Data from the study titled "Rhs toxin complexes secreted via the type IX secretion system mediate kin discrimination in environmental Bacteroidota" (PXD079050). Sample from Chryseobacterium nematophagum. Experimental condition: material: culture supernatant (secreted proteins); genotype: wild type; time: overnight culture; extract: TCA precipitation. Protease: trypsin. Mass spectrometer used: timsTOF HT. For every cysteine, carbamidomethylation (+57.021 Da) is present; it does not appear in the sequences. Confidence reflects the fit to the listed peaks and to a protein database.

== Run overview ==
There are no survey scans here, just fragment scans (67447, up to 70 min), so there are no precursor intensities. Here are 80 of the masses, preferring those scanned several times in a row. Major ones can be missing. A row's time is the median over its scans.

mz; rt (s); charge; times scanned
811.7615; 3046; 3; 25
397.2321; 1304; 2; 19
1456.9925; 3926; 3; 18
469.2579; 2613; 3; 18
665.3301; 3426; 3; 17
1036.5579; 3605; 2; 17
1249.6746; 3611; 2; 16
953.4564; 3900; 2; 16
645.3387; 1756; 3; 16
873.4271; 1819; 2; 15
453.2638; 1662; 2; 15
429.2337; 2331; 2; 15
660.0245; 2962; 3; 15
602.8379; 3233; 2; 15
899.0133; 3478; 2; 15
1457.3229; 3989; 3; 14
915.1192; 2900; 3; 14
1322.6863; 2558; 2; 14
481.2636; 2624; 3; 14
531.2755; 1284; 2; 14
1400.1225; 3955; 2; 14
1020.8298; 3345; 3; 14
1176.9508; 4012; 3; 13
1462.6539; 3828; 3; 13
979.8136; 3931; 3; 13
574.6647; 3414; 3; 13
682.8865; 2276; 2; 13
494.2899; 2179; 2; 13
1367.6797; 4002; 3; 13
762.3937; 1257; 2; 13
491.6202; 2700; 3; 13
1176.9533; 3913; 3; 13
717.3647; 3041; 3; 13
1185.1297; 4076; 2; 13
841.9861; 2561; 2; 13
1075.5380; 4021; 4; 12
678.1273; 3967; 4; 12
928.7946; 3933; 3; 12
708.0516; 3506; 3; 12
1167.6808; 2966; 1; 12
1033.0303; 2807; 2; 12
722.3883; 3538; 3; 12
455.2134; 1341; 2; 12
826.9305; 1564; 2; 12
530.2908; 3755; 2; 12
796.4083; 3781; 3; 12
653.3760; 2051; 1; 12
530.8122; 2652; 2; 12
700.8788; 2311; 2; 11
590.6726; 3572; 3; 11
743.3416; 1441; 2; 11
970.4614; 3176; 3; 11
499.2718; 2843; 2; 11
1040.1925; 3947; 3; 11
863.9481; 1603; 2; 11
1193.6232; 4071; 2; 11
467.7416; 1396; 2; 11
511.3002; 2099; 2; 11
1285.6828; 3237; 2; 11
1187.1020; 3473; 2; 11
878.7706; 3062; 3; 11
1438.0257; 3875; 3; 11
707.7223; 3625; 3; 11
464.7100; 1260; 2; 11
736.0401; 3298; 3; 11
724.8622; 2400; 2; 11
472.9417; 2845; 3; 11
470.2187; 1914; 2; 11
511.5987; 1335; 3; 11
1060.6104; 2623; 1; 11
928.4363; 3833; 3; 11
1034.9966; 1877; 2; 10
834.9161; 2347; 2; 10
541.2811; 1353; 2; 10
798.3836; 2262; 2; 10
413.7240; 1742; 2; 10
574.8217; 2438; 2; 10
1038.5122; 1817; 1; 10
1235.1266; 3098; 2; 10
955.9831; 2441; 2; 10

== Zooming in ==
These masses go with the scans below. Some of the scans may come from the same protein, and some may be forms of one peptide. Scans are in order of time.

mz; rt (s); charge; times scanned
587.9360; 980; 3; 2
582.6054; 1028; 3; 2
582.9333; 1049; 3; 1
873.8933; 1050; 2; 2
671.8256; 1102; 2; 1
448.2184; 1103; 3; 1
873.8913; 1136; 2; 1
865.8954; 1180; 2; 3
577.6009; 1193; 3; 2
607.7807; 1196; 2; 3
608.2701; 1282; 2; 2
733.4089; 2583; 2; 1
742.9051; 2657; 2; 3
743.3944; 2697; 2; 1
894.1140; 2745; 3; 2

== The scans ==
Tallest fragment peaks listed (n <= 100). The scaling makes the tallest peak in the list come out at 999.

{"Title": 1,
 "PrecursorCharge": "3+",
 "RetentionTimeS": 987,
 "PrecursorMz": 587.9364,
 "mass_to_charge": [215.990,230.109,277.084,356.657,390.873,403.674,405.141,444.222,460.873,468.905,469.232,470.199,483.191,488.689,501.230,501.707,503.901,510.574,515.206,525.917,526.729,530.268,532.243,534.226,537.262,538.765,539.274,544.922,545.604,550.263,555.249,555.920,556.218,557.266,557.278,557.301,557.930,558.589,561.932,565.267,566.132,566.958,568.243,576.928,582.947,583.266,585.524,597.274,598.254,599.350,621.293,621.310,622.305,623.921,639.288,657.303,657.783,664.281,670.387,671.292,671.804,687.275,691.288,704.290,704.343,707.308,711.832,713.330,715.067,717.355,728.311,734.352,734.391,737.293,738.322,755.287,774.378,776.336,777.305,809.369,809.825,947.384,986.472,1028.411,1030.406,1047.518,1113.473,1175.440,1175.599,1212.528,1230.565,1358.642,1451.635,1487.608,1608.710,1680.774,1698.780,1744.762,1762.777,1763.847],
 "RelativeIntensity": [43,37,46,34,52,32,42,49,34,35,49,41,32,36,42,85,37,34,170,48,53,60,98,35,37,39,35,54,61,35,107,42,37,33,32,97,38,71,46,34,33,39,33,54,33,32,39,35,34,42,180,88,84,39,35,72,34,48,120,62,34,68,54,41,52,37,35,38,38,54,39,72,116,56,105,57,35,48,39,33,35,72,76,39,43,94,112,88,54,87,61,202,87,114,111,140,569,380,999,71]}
Interpreted peaks:
550.263  y4
557.301  y5-CH4SO
598.254  b10-NH3++
621.310  y5
670.387  y6-CH4SO
717.355  y6-NH3
734.391  y6
776.336  b6
986.472  y8
1028.411  b8
1212.528  b10
1230.565  y10
1358.642  y11
1487.608  b12
Interpretation: M[Oxidation]QQKEDDHLAQM[Oxidation]QK (probable)
From: DUF4890 domain-containing protein (D1632_04340, A0A3M7LFU1)

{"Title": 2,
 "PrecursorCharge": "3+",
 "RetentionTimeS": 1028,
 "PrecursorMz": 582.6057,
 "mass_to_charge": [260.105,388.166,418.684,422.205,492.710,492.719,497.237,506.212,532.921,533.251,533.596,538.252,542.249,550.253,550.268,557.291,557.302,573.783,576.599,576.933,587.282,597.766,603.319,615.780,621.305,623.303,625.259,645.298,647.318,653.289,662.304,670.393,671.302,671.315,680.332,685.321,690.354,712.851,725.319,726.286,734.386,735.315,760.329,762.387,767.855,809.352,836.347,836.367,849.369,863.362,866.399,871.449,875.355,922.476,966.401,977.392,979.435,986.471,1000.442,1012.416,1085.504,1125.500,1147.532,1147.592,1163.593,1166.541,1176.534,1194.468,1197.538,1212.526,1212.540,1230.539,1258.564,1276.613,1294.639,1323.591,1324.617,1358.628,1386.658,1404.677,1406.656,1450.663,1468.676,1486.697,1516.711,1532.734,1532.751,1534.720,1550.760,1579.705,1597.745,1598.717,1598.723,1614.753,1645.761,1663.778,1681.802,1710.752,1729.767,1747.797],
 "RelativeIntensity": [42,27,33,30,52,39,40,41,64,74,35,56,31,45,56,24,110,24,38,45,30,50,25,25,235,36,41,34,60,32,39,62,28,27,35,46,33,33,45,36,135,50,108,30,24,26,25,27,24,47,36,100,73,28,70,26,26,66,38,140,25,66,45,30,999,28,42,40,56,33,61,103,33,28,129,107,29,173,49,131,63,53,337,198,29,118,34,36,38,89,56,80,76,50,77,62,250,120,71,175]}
Relative to scan 1, this peptide measures about 15.99 Da lighter. Shared peaks include that scan's y4, y5, y6, y8, y10 and y11. Moved by the same mass: that scan's b6 to 760.329, b8 to 1012.416.
Interpreted peaks:
260.105  b2
388.166  b3
422.205  y3
542.249  y9-H2O++
550.268  y4
557.302  y5-CH4SO
576.599  p-H2O+++
576.933  p-NH3+++
615.780  y10++
621.305  y5
645.298  b5
670.393  y6-CH4SO
671.315  y11-NH3++
734.386  y6
760.329  b6
871.449  y7
875.355  b7
922.476  y8-CH4SO
986.471  y8
1012.416  b8
1125.500  b9
1166.541  y10-CH4SO
1212.526  y10-H2O
1230.539  y10
1294.639  y11-CH4SO
1324.617  b11
1358.628  y11
1468.676  y12-H2O
1486.697  y12
1550.760  y13-CH4SO
1597.745  y13-NH3
1614.753  y13
Interpretation: MQQKEDDHLAQM[Oxidation]QK (confident)
From: DUF4890 domain-containing protein (D1632_04340, A0A3M7LFU1)

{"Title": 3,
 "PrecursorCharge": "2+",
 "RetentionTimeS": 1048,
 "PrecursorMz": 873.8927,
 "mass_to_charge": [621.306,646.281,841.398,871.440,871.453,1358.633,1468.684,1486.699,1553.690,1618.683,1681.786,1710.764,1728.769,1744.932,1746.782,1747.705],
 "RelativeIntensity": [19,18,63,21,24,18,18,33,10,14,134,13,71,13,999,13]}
Compared with scan 2, the neutral mass is about 0.98 Da heavier. Shared peaks include that scan's y5, y7, y11 and y12. Shifted by that mass: that scan's b5 to 646.281.
Interpreted peaks:
621.306  y5
646.281  b5
871.440  y7
1358.633  y11
1468.684  y12-H2O
1486.699  y12
1746.782  p
Interpretation: MQ[Deamidated]QKEDDHLAQM[Oxidation]QK (likely)
From: DUF4890 domain-containing protein (D1632_04340, A0A3M7LFU1), if the peptide is right

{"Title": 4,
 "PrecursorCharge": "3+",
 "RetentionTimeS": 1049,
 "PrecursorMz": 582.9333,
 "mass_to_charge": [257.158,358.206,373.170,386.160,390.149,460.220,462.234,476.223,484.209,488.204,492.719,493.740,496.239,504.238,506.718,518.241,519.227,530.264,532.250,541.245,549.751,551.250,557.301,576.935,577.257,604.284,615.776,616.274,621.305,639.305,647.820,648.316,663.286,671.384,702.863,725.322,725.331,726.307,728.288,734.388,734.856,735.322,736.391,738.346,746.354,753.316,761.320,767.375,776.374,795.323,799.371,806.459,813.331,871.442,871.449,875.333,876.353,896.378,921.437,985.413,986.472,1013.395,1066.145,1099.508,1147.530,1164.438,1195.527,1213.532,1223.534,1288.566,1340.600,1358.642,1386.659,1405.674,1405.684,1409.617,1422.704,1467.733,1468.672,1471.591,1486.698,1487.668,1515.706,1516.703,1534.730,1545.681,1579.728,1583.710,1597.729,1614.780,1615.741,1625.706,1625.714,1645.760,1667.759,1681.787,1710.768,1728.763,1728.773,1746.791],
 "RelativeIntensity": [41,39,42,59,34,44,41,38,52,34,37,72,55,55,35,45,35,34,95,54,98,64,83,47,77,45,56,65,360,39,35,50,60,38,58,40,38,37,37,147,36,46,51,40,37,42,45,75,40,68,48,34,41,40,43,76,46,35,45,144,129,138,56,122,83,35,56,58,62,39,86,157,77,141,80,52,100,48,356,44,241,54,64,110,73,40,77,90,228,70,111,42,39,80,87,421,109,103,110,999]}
Relative to scan 2, this peptide measures about 0.98 Da heavier. The peaks in common include scan 2's y5, y6, y7, y8, y10++, y11 and y12. Shifted by that mass: scan 2's b6 to 761.320, b7 to 876.353, b8 to 1013.395, y13 to 1615.741.
Interpreted peaks:
358.206  y3-CH4SO
373.170  int KED
460.220  int LAQM[Oxidation]
493.740  y8++
496.239  y12+++
551.250  y9++
557.301  y5-CH4SO
576.935  p-H2O+++
577.257  p-NH3+++
604.284  y5-NH3
615.776  y10++
616.274  y10++ iso1
621.305  y5
663.286  b11++
734.388  y6
734.856  y12-H2O++
761.320  b6
799.371  y13-H2O++
871.442  y7
876.353  b7
986.472  y8
1013.395  b8
1213.532  y10-NH3
1358.642  y11
1422.704  y12-CH4SO
1468.672  y12-H2O
1486.698  y12
1597.729  y13-H2O
1615.741  y13
1746.791  p
Interpretation: MQ[Deamidated]QKEDDHLAQM[Oxidation]QK (probable) or MQQ[Deamidated]KEDDHLAQM[Oxidation]QK (unlikely)
The site of the modification is ambiguous.
From: DUF4890 domain-containing protein (D1632_04340, A0A3M7LFU1)

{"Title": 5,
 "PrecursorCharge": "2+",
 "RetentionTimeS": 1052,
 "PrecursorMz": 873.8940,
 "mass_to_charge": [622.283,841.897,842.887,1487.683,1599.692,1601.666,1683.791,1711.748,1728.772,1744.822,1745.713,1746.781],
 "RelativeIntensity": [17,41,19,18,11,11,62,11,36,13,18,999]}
Interpreted peaks:
622.283  y5
841.897  p-CH4SO++
1487.683  y12
1746.781  p
Interpretation: MQQKEDDHLAQM[Oxidation]Q[Deamidated]K (unlikely) or MQQKEDDHLAQ[Deamidated]M[Oxidation]QK (unlikely)
The site of the modification is ambiguous.
From: DUF4890 domain-containing protein (D1632_04340, A0A3M7LFU1), if the peptide is right

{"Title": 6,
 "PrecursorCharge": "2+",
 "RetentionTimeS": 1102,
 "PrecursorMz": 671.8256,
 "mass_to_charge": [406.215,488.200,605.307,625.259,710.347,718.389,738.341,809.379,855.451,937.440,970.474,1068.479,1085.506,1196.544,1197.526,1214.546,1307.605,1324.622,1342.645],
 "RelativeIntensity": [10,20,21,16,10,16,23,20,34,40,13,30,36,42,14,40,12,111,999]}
Interpreted peaks:
406.215  y3
488.200  b4
605.307  y5
625.259  b5
710.347  a6
718.389  y6
738.341  b6
809.379  b7
855.451  y7
937.440  b8
970.474  y8
1068.479  b9
1085.506  y9
1196.544  b10
1197.526  y10-NH3
1214.546  y10
1342.645  p
Interpretation: KEDDHLAQMQK (confident)
From: DUF4890 domain-containing protein (D1632_04340, A0A3M7LFU1)

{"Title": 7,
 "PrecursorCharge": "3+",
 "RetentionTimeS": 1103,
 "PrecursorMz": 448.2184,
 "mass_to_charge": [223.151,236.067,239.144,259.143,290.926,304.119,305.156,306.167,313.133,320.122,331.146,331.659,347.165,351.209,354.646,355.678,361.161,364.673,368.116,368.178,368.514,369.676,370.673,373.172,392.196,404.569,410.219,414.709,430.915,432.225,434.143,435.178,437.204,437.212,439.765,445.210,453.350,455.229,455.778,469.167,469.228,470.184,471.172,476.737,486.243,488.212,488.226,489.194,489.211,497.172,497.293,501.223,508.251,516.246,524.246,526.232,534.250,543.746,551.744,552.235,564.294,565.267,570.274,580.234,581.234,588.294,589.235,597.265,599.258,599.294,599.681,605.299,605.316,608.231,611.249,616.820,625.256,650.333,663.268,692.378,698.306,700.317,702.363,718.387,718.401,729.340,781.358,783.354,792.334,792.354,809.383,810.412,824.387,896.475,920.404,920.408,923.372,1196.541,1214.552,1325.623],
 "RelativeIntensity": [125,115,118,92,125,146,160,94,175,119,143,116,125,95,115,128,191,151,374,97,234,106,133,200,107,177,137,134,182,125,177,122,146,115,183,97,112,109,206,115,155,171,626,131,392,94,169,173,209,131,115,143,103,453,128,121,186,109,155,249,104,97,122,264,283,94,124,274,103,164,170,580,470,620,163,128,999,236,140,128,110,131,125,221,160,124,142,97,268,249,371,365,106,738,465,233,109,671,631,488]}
Same neutral mass as scan 6, in a different charge state and at about the same time. The peaks in common include scan 6's b5, b7, b10, y5, y6 and y10.
Interpreted peaks:
313.133  b5++
331.146  int AQM
361.161  b6-NH3++
369.676  b6++
373.172  b3
469.228  b8++
470.184  b4-H2O
471.172  b4-NH3
476.737  y8-H2O++
526.232  b9-NH3++
534.250  y9-H2O++
597.265  a5
599.258  y10-NH3++
605.316  y5
608.231  b5-NH3
625.256  b5
718.387  y6
792.354  b7-NH3
809.383  b7
920.408  b8-NH3
1196.541  b10
1214.552  y10
Interpretation: KEDDHLAQMQK (probable)
From: DUF4890 domain-containing protein (D1632_04340, A0A3M7LFU1)

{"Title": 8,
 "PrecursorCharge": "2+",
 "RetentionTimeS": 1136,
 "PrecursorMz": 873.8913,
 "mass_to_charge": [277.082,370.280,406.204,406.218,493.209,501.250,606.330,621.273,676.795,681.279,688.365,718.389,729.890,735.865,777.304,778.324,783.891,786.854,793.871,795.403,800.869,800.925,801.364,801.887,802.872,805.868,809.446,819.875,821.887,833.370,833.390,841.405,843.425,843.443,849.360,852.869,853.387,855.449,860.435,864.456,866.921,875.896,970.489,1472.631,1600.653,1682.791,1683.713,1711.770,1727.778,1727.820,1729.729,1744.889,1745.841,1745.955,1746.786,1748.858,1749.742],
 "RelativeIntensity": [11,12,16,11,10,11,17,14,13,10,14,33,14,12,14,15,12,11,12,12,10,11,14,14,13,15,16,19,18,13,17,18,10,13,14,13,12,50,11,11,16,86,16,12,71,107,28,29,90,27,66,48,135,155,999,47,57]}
Relative to scan 6, the neutral mass is about 404.13 Da heavier. The peaks in common include scan 6's y3, y6, y7 and y8. Shifted by that mass: that scan's b9 to 1472.631 (b12 here), b10 to 1600.653 (b13 here).
Interpreted peaks:
277.082  b2
406.218  y3
718.389  y6
735.865  y12++
777.304  b6
855.449  y7
970.489  y8
1472.631  b12
1600.653  b13
1746.786  p
Interpretation: M[Oxidation]Q[Deamidated]QKEDDHLAQMQK (likely) or M[Oxidation]QQ[Deamidated]KEDDHLAQMQK (unlikely)
The site of the modification is ambiguous.
From: DUF4890 domain-containing protein (D1632_04340, A0A3M7LFU1), if the peptide is right

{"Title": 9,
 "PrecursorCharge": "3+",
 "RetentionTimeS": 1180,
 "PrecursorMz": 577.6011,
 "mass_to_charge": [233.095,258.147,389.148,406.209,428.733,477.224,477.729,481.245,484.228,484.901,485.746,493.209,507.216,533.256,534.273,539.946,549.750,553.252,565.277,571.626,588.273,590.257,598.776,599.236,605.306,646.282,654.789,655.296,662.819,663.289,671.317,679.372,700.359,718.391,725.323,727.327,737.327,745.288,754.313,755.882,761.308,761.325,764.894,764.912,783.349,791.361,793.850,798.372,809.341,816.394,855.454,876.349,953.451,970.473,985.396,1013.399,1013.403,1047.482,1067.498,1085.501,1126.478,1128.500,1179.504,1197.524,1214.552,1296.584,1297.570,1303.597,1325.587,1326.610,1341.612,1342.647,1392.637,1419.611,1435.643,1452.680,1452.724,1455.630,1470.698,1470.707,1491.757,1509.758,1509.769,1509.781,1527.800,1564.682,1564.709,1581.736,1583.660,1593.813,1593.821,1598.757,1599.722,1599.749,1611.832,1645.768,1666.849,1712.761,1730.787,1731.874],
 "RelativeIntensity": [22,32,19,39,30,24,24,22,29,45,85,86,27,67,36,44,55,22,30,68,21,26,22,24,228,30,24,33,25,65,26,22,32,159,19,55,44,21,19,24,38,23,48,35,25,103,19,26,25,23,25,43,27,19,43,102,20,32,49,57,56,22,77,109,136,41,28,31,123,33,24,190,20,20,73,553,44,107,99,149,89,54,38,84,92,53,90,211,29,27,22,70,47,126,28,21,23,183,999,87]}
Compared with scan 4, this peptide measures about 16.00 Da lighter. The peaks in common include scan 4's b6, b7, b8 and b11++. Moved by the same mass, divided by the ion's charge: that scan's y5 to 605.306, y6 to 718.391, y7 to 855.454, y8 to 970.473, y8++ to 485.746.
Interpreted peaks:
233.095  a2
258.147  y2-NH3
389.148  b3
406.209  y3
477.224  y8-NH3++
477.729  y8-NH3++ iso1
485.746  y8++
534.273  y4
588.273  y5-NH3
590.257  b10-H2O++
598.776  y10-H2O++
605.306  y5
646.282  b5
654.789  b11-NH3++
655.296  b11-NH3++ iso1
662.819  y11-H2O++
663.289  b11++
718.391  y6
727.327  y12-NH3++
761.308  b6
791.361  y13-H2O++
855.454  y7
876.349  b7
953.451  y8-NH3
970.473  y8
985.396  a8
1013.399  b8
1067.498  y9-H2O
1085.501  y9
1126.478  b9
1179.504  b10-H2O
1197.524  b10
1214.552  y10
1325.587  b11
1342.647  y11
1452.680  y12-H2O
1470.698  y12
1581.736  y13-H2O
1599.749  y13
1730.787  p
Interpretation: MQ[Deamidated]QKEDDHLAQMQK (probable) or MQQ[Deamidated]KEDDHLAQMQK (unlikely)
The site of the modification is ambiguous.
From: DUF4890 domain-containing protein (D1632_04340, A0A3M7LFU1)

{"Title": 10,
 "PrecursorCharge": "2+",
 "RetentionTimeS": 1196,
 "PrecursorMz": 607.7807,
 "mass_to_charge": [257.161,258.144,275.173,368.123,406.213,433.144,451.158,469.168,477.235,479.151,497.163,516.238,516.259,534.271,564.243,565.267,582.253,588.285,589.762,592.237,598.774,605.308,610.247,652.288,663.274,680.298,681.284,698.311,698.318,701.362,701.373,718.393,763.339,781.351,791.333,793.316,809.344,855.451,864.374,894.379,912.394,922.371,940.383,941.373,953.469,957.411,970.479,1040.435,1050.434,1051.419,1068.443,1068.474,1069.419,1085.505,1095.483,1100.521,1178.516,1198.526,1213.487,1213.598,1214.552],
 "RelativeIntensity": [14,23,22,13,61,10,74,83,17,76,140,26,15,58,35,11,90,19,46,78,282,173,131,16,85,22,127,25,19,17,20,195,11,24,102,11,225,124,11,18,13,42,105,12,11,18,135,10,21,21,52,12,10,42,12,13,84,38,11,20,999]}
Relative to scan 7, this peptide measures about 128.09 Da lighter. The peaks in common include scan 7's y5 and y6. Shifted by that mass: that scan's b5 to 497.163 (b4 here), b7 to 681.284 (b6 here), b10 to 1068.443 (b9 here).
Interpreted peaks:
257.161  y2-H2O
258.144  y2-NH3
275.173  y2
368.123  int DDH
406.213  y3
469.168  a4
477.235  y8-NH3++
479.151  b4-H2O
497.163  b4
516.259  y4-H2O
534.271  y4
582.253  a5
588.285  y5-NH3
592.237  b5-H2O
598.774  p-H2O++
605.308  y5
610.247  b5
663.274  b6-H2O
681.284  b6
701.362  y6-NH3
718.393  y6
781.351  a7
791.333  b7-H2O
809.344  b7
855.451  y7
912.394  a8
922.371  b8-H2O
940.383  b8
970.479  y8
1050.434  b9-H2O
1051.419  b9-NH3
1068.443  b9
1068.474  y9-NH3
1085.505  y9
1214.552  p
Interpretation: EDDHLAQMQK (confident)
From: DUF4890 domain-containing protein (D1632_04340, A0A3M7LFU1)

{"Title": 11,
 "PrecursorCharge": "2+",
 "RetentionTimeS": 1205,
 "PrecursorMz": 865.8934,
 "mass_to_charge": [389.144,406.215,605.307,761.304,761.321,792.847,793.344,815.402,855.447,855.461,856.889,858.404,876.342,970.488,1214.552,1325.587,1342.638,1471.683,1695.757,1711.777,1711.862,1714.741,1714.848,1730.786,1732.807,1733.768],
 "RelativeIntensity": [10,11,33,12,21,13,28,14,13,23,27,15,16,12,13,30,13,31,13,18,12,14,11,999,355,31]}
Same neutral mass as scan 9, in a different charge state and at about the same time. A modification may sit on another residue here, which would move the fragments between the two sites. The peaks in common include that scan's b7, b11, y3, y5, y7, y8, y10 and y11.
Interpreted peaks:
389.144  b3
406.215  y3
605.307  y5
761.321  b6
792.847  b13++
855.447  y7
856.889  p-H2O++
876.342  b7
970.488  y8
1214.552  y10
1325.587  b11
1342.638  y11
1471.683  y12
1730.786  p
Interpretation: MQQ[Deamidated]KEDDHLAQMQK (likely) or MQ[Deamidated]QKEDDHLAQMQK (unlikely)
The site of the modification is ambiguous.
From: DUF4890 domain-containing protein (D1632_04340, A0A3M7LFU1)

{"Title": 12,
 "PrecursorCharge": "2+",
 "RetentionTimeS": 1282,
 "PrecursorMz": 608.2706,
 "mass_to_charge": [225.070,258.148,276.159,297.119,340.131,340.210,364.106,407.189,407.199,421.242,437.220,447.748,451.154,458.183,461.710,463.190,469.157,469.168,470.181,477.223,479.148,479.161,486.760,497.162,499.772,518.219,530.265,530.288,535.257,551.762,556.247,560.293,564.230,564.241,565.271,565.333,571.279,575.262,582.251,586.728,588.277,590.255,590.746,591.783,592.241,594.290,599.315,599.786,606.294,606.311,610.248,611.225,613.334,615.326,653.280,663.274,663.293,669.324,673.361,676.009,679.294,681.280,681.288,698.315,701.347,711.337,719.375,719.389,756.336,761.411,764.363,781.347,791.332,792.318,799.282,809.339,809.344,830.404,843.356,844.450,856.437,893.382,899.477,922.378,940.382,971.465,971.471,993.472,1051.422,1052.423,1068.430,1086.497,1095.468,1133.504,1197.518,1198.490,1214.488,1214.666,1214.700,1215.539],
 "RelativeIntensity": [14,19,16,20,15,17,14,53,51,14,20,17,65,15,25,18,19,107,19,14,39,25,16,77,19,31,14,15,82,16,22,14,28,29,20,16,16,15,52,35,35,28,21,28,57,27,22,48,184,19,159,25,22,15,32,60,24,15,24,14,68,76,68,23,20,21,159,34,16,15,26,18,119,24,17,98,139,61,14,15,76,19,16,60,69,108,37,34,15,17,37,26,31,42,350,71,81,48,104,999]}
Compared with scan 10, this peptide measures about 0.98 Da heavier. Shared peaks include scan 10's b4, b5, b6, b7 and b8. Shifted by that mass: scan 10's y2 to 276.159, y3 to 407.199, y4 to 535.257, y5 to 606.294, y6 to 719.375.
Interpreted peaks:
258.148  y2-H2O
276.159  y2
407.199  y3
469.168  a4
477.223  y8-H2O++
479.148  b4-H2O
497.162  b4
535.257  y4
582.251  a5
592.241  b5-H2O
606.294  y5
610.248  b5
663.274  b6-H2O
681.288  b6
719.375  y6
781.347  a7
791.332  b7-H2O
792.318  b7-NH3
809.344  b7
856.437  y7
922.378  b8-H2O
940.382  b8
971.465  y8
1051.422  b9-H2O
1052.423  b9-H2O iso1
1086.497  y9
1215.539  p
Interpretation: EDDHLAQMQ[Deamidated]K (confident)
From: DUF4890 domain-containing protein (D1632_04340, A0A3M7LFU1)

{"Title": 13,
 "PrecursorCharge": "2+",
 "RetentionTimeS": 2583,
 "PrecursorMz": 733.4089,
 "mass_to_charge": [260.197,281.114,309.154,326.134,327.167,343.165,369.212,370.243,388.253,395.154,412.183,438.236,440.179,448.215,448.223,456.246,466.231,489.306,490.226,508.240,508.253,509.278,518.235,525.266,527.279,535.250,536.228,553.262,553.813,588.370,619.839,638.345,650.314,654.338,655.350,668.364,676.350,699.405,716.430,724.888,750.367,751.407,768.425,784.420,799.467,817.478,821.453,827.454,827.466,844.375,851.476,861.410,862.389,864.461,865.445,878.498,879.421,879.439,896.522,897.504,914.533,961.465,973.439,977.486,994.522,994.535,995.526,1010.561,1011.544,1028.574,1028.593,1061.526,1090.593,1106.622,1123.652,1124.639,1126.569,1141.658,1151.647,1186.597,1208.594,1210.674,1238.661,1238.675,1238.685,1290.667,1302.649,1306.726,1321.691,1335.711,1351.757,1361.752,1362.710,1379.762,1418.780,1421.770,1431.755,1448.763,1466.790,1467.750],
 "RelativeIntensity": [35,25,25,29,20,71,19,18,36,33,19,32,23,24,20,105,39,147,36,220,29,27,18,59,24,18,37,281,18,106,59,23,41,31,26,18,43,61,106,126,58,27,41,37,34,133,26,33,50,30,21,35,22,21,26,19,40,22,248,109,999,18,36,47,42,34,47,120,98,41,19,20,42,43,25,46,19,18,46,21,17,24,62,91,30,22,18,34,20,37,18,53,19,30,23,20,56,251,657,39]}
Interpreted peaks: nothing assigned
Interpretation: not identified

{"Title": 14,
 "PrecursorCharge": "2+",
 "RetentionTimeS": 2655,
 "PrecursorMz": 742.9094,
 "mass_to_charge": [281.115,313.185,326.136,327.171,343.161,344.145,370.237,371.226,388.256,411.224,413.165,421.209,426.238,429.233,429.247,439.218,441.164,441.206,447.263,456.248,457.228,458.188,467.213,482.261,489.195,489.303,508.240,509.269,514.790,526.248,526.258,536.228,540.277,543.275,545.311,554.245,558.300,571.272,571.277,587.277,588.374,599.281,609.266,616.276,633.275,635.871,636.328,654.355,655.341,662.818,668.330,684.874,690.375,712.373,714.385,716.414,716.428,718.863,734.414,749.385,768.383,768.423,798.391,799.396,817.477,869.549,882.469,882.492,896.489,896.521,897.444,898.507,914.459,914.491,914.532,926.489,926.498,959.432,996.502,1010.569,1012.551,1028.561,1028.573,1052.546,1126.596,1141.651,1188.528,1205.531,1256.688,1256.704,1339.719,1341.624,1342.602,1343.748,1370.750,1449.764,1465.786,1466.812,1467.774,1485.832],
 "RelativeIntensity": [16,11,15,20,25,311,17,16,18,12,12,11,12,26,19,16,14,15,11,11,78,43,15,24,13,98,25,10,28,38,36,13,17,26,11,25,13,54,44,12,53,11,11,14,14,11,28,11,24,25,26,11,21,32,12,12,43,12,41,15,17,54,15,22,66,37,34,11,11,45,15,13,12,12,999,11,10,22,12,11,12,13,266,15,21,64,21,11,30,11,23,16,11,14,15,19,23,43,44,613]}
Interpreted peaks:
326.136  b3-H2O
343.161  int N[Deamidated]LN
344.145  b3
371.226  y3-NH3
388.256  y3
426.238  int LNPT
429.233  a4
439.218  b4-H2O
441.206  int NPTQ
456.248  int LN[Deamidated]LN
457.228  b4
489.303  y4
514.790  y9++
543.275  a5
554.245  b5-NH3
571.272  b5
588.374  y5
655.341  int PTQVTQ
668.330  b6
716.428  y6
817.477  y7
896.521  y8-H2O
914.532  y8
996.502  b9
1010.569  y9-H2O
1028.573  y9
1141.651  y10
1256.688  y11
Interpretation: DLN[Deamidated]LNPTQVTQIK (confident)
From: DUF4890 domain-containing protein (D1632_04340, A0A3M7LFU1)

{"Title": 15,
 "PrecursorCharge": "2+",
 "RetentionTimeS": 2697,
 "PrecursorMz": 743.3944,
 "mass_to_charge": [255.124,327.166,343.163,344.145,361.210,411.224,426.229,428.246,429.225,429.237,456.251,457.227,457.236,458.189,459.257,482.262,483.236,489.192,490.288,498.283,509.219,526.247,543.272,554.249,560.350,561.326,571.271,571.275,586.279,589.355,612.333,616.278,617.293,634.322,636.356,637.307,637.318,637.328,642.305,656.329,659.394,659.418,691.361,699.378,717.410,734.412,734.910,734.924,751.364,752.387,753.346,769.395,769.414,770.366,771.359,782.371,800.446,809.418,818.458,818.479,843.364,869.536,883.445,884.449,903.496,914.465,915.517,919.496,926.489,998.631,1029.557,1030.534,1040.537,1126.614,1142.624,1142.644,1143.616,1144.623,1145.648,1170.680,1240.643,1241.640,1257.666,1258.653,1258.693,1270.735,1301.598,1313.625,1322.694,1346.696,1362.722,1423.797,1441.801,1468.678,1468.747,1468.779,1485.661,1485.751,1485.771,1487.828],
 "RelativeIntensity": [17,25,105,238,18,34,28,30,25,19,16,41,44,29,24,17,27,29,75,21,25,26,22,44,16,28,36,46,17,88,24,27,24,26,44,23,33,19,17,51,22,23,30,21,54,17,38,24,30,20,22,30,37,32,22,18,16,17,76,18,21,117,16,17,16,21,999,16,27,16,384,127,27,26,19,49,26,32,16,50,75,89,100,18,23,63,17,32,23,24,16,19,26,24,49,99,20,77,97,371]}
Relative to scan 14, the neutral mass is about 0.97 Da heavier. Recurring here: that scan's b3, b4 and b5. Moved by the same mass: scan 14's y5 to 589.355, y6 to 717.410, y7 to 818.458, y8 to 915.517, y9 to 1029.557.
Interpreted peaks:
327.166  int PTQ
343.163  int N[Deamidated]LN
344.145  b3
429.237  a4
457.227  b4
490.288  y4
554.249  b5-NH3
571.271  b5
589.355  y5
656.329  int PTQVTQ[Deamidated]
717.410  y6
751.364  b7-H2O
800.446  y7-H2O
818.458  y7
915.517  y8
1029.557  y9
1142.644  y10
1240.643  y11-NH3
1241.640  y11-NH3 iso1
1257.666  y11
1485.771  p
Interpretation: DLN[Deamidated]LNPTQVTQ[Deamidated]IK (confident)
From: DUF4890 domain-containing protein (D1632_04340, A0A3M7LFU1)

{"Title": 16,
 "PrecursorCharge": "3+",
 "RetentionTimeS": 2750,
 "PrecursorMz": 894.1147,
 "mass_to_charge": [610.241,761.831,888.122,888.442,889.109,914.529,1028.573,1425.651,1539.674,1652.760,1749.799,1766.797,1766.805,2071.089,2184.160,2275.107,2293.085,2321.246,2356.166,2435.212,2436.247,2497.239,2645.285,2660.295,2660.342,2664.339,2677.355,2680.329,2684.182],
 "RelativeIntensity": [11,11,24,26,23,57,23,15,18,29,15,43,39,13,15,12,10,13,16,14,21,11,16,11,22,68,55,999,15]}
Interpreted peaks:
610.241  b5
761.831  b13-NH3++
888.122  p-H2O+++
888.442  p-NH3+++
914.529  y8
1028.573  y9
1425.651  b12
1539.674  b13
1652.760  b14
1749.799  b15-NH3
1766.805  b15
2071.089  y18
2184.160  y19
2293.085  b20
2321.246  y20
2436.247  y21
2680.329  p
Interpretation: EDDHLAQ[Deamidated]MQKDLNLNPTQVTQIK (unlikely) or EDDHLAQMQ[Deamidated]KDLNLNPTQVTQIK (unlikely) or EDDHLAQMQKDLN[Deamidated]LNPTQVTQIK (unlikely)
The site of the modification is ambiguous.
From: DUF4890 domain-containing protein (D1632_04340, A0A3M7LFU1)

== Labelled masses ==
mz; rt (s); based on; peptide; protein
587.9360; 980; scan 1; M[Oxidation]QQKEDDHLAQM[Oxidation]QK; DUF4890 domain-containing protein (A0A3M7LFU1)
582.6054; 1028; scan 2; MQQKEDDHLAQM[Oxidation]QK; DUF4890 domain-containing protein (A0A3M7LFU1)
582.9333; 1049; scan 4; MQ[Deamidated]QKEDDHLAQM[Oxidation]QK (site uncertain); DUF4890 domain-containing protein (A0A3M7LFU1)
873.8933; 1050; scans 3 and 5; MQ[Deamidated]QKEDDHLAQM[Oxidation]QK (uncertain); DUF4890 domain-containing protein (A0A3M7LFU1), if the peptide is right
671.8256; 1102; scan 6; KEDDHLAQMQK; DUF4890 domain-containing protein (A0A3M7LFU1)
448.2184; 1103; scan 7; KEDDHLAQMQK; DUF4890 domain-containing protein (A0A3M7LFU1)
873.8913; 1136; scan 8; M[Oxidation]Q[Deamidated]QKEDDHLAQMQK (uncertain); DUF4890 domain-containing protein (A0A3M7LFU1), if the peptide is right
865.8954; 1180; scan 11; MQQ[Deamidated]KEDDHLAQMQK (site uncertain); DUF4890 domain-containing protein (A0A3M7LFU1)
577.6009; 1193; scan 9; MQ[Deamidated]QKEDDHLAQMQK (site uncertain); DUF4890 domain-containing protein (A0A3M7LFU1)
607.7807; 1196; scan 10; EDDHLAQMQK; DUF4890 domain-containing protein (A0A3M7LFU1)
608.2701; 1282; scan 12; EDDHLAQMQ[Deamidated]K; DUF4890 domain-containing protein (A0A3M7LFU1)
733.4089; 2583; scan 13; no label; -
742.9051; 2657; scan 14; DLN[Deamidated]LNPTQVTQIK; DUF4890 domain-containing protein (A0A3M7LFU1)
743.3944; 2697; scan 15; DLN[Deamidated]LNPTQVTQ[Deamidated]IK; DUF4890 domain-containing protein (A0A3M7LFU1)
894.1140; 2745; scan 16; EDDHLAQ[Deamidated]MQKDLNLNPTQVTQIK (site uncertain); DUF4890 domain-containing protein (A0A3M7LFU1)

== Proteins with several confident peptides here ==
- Scans 1, 2, 4, 6, 7, 9, 10, 11, 12, 14, 15 and 16: 5 peptides of DUF4890 domain-containing protein (D1632_04340, A0A3M7LFU1). These scans cover residues 38-64 of its 151 residues. Scans 3, 5 and 8 may belong here too.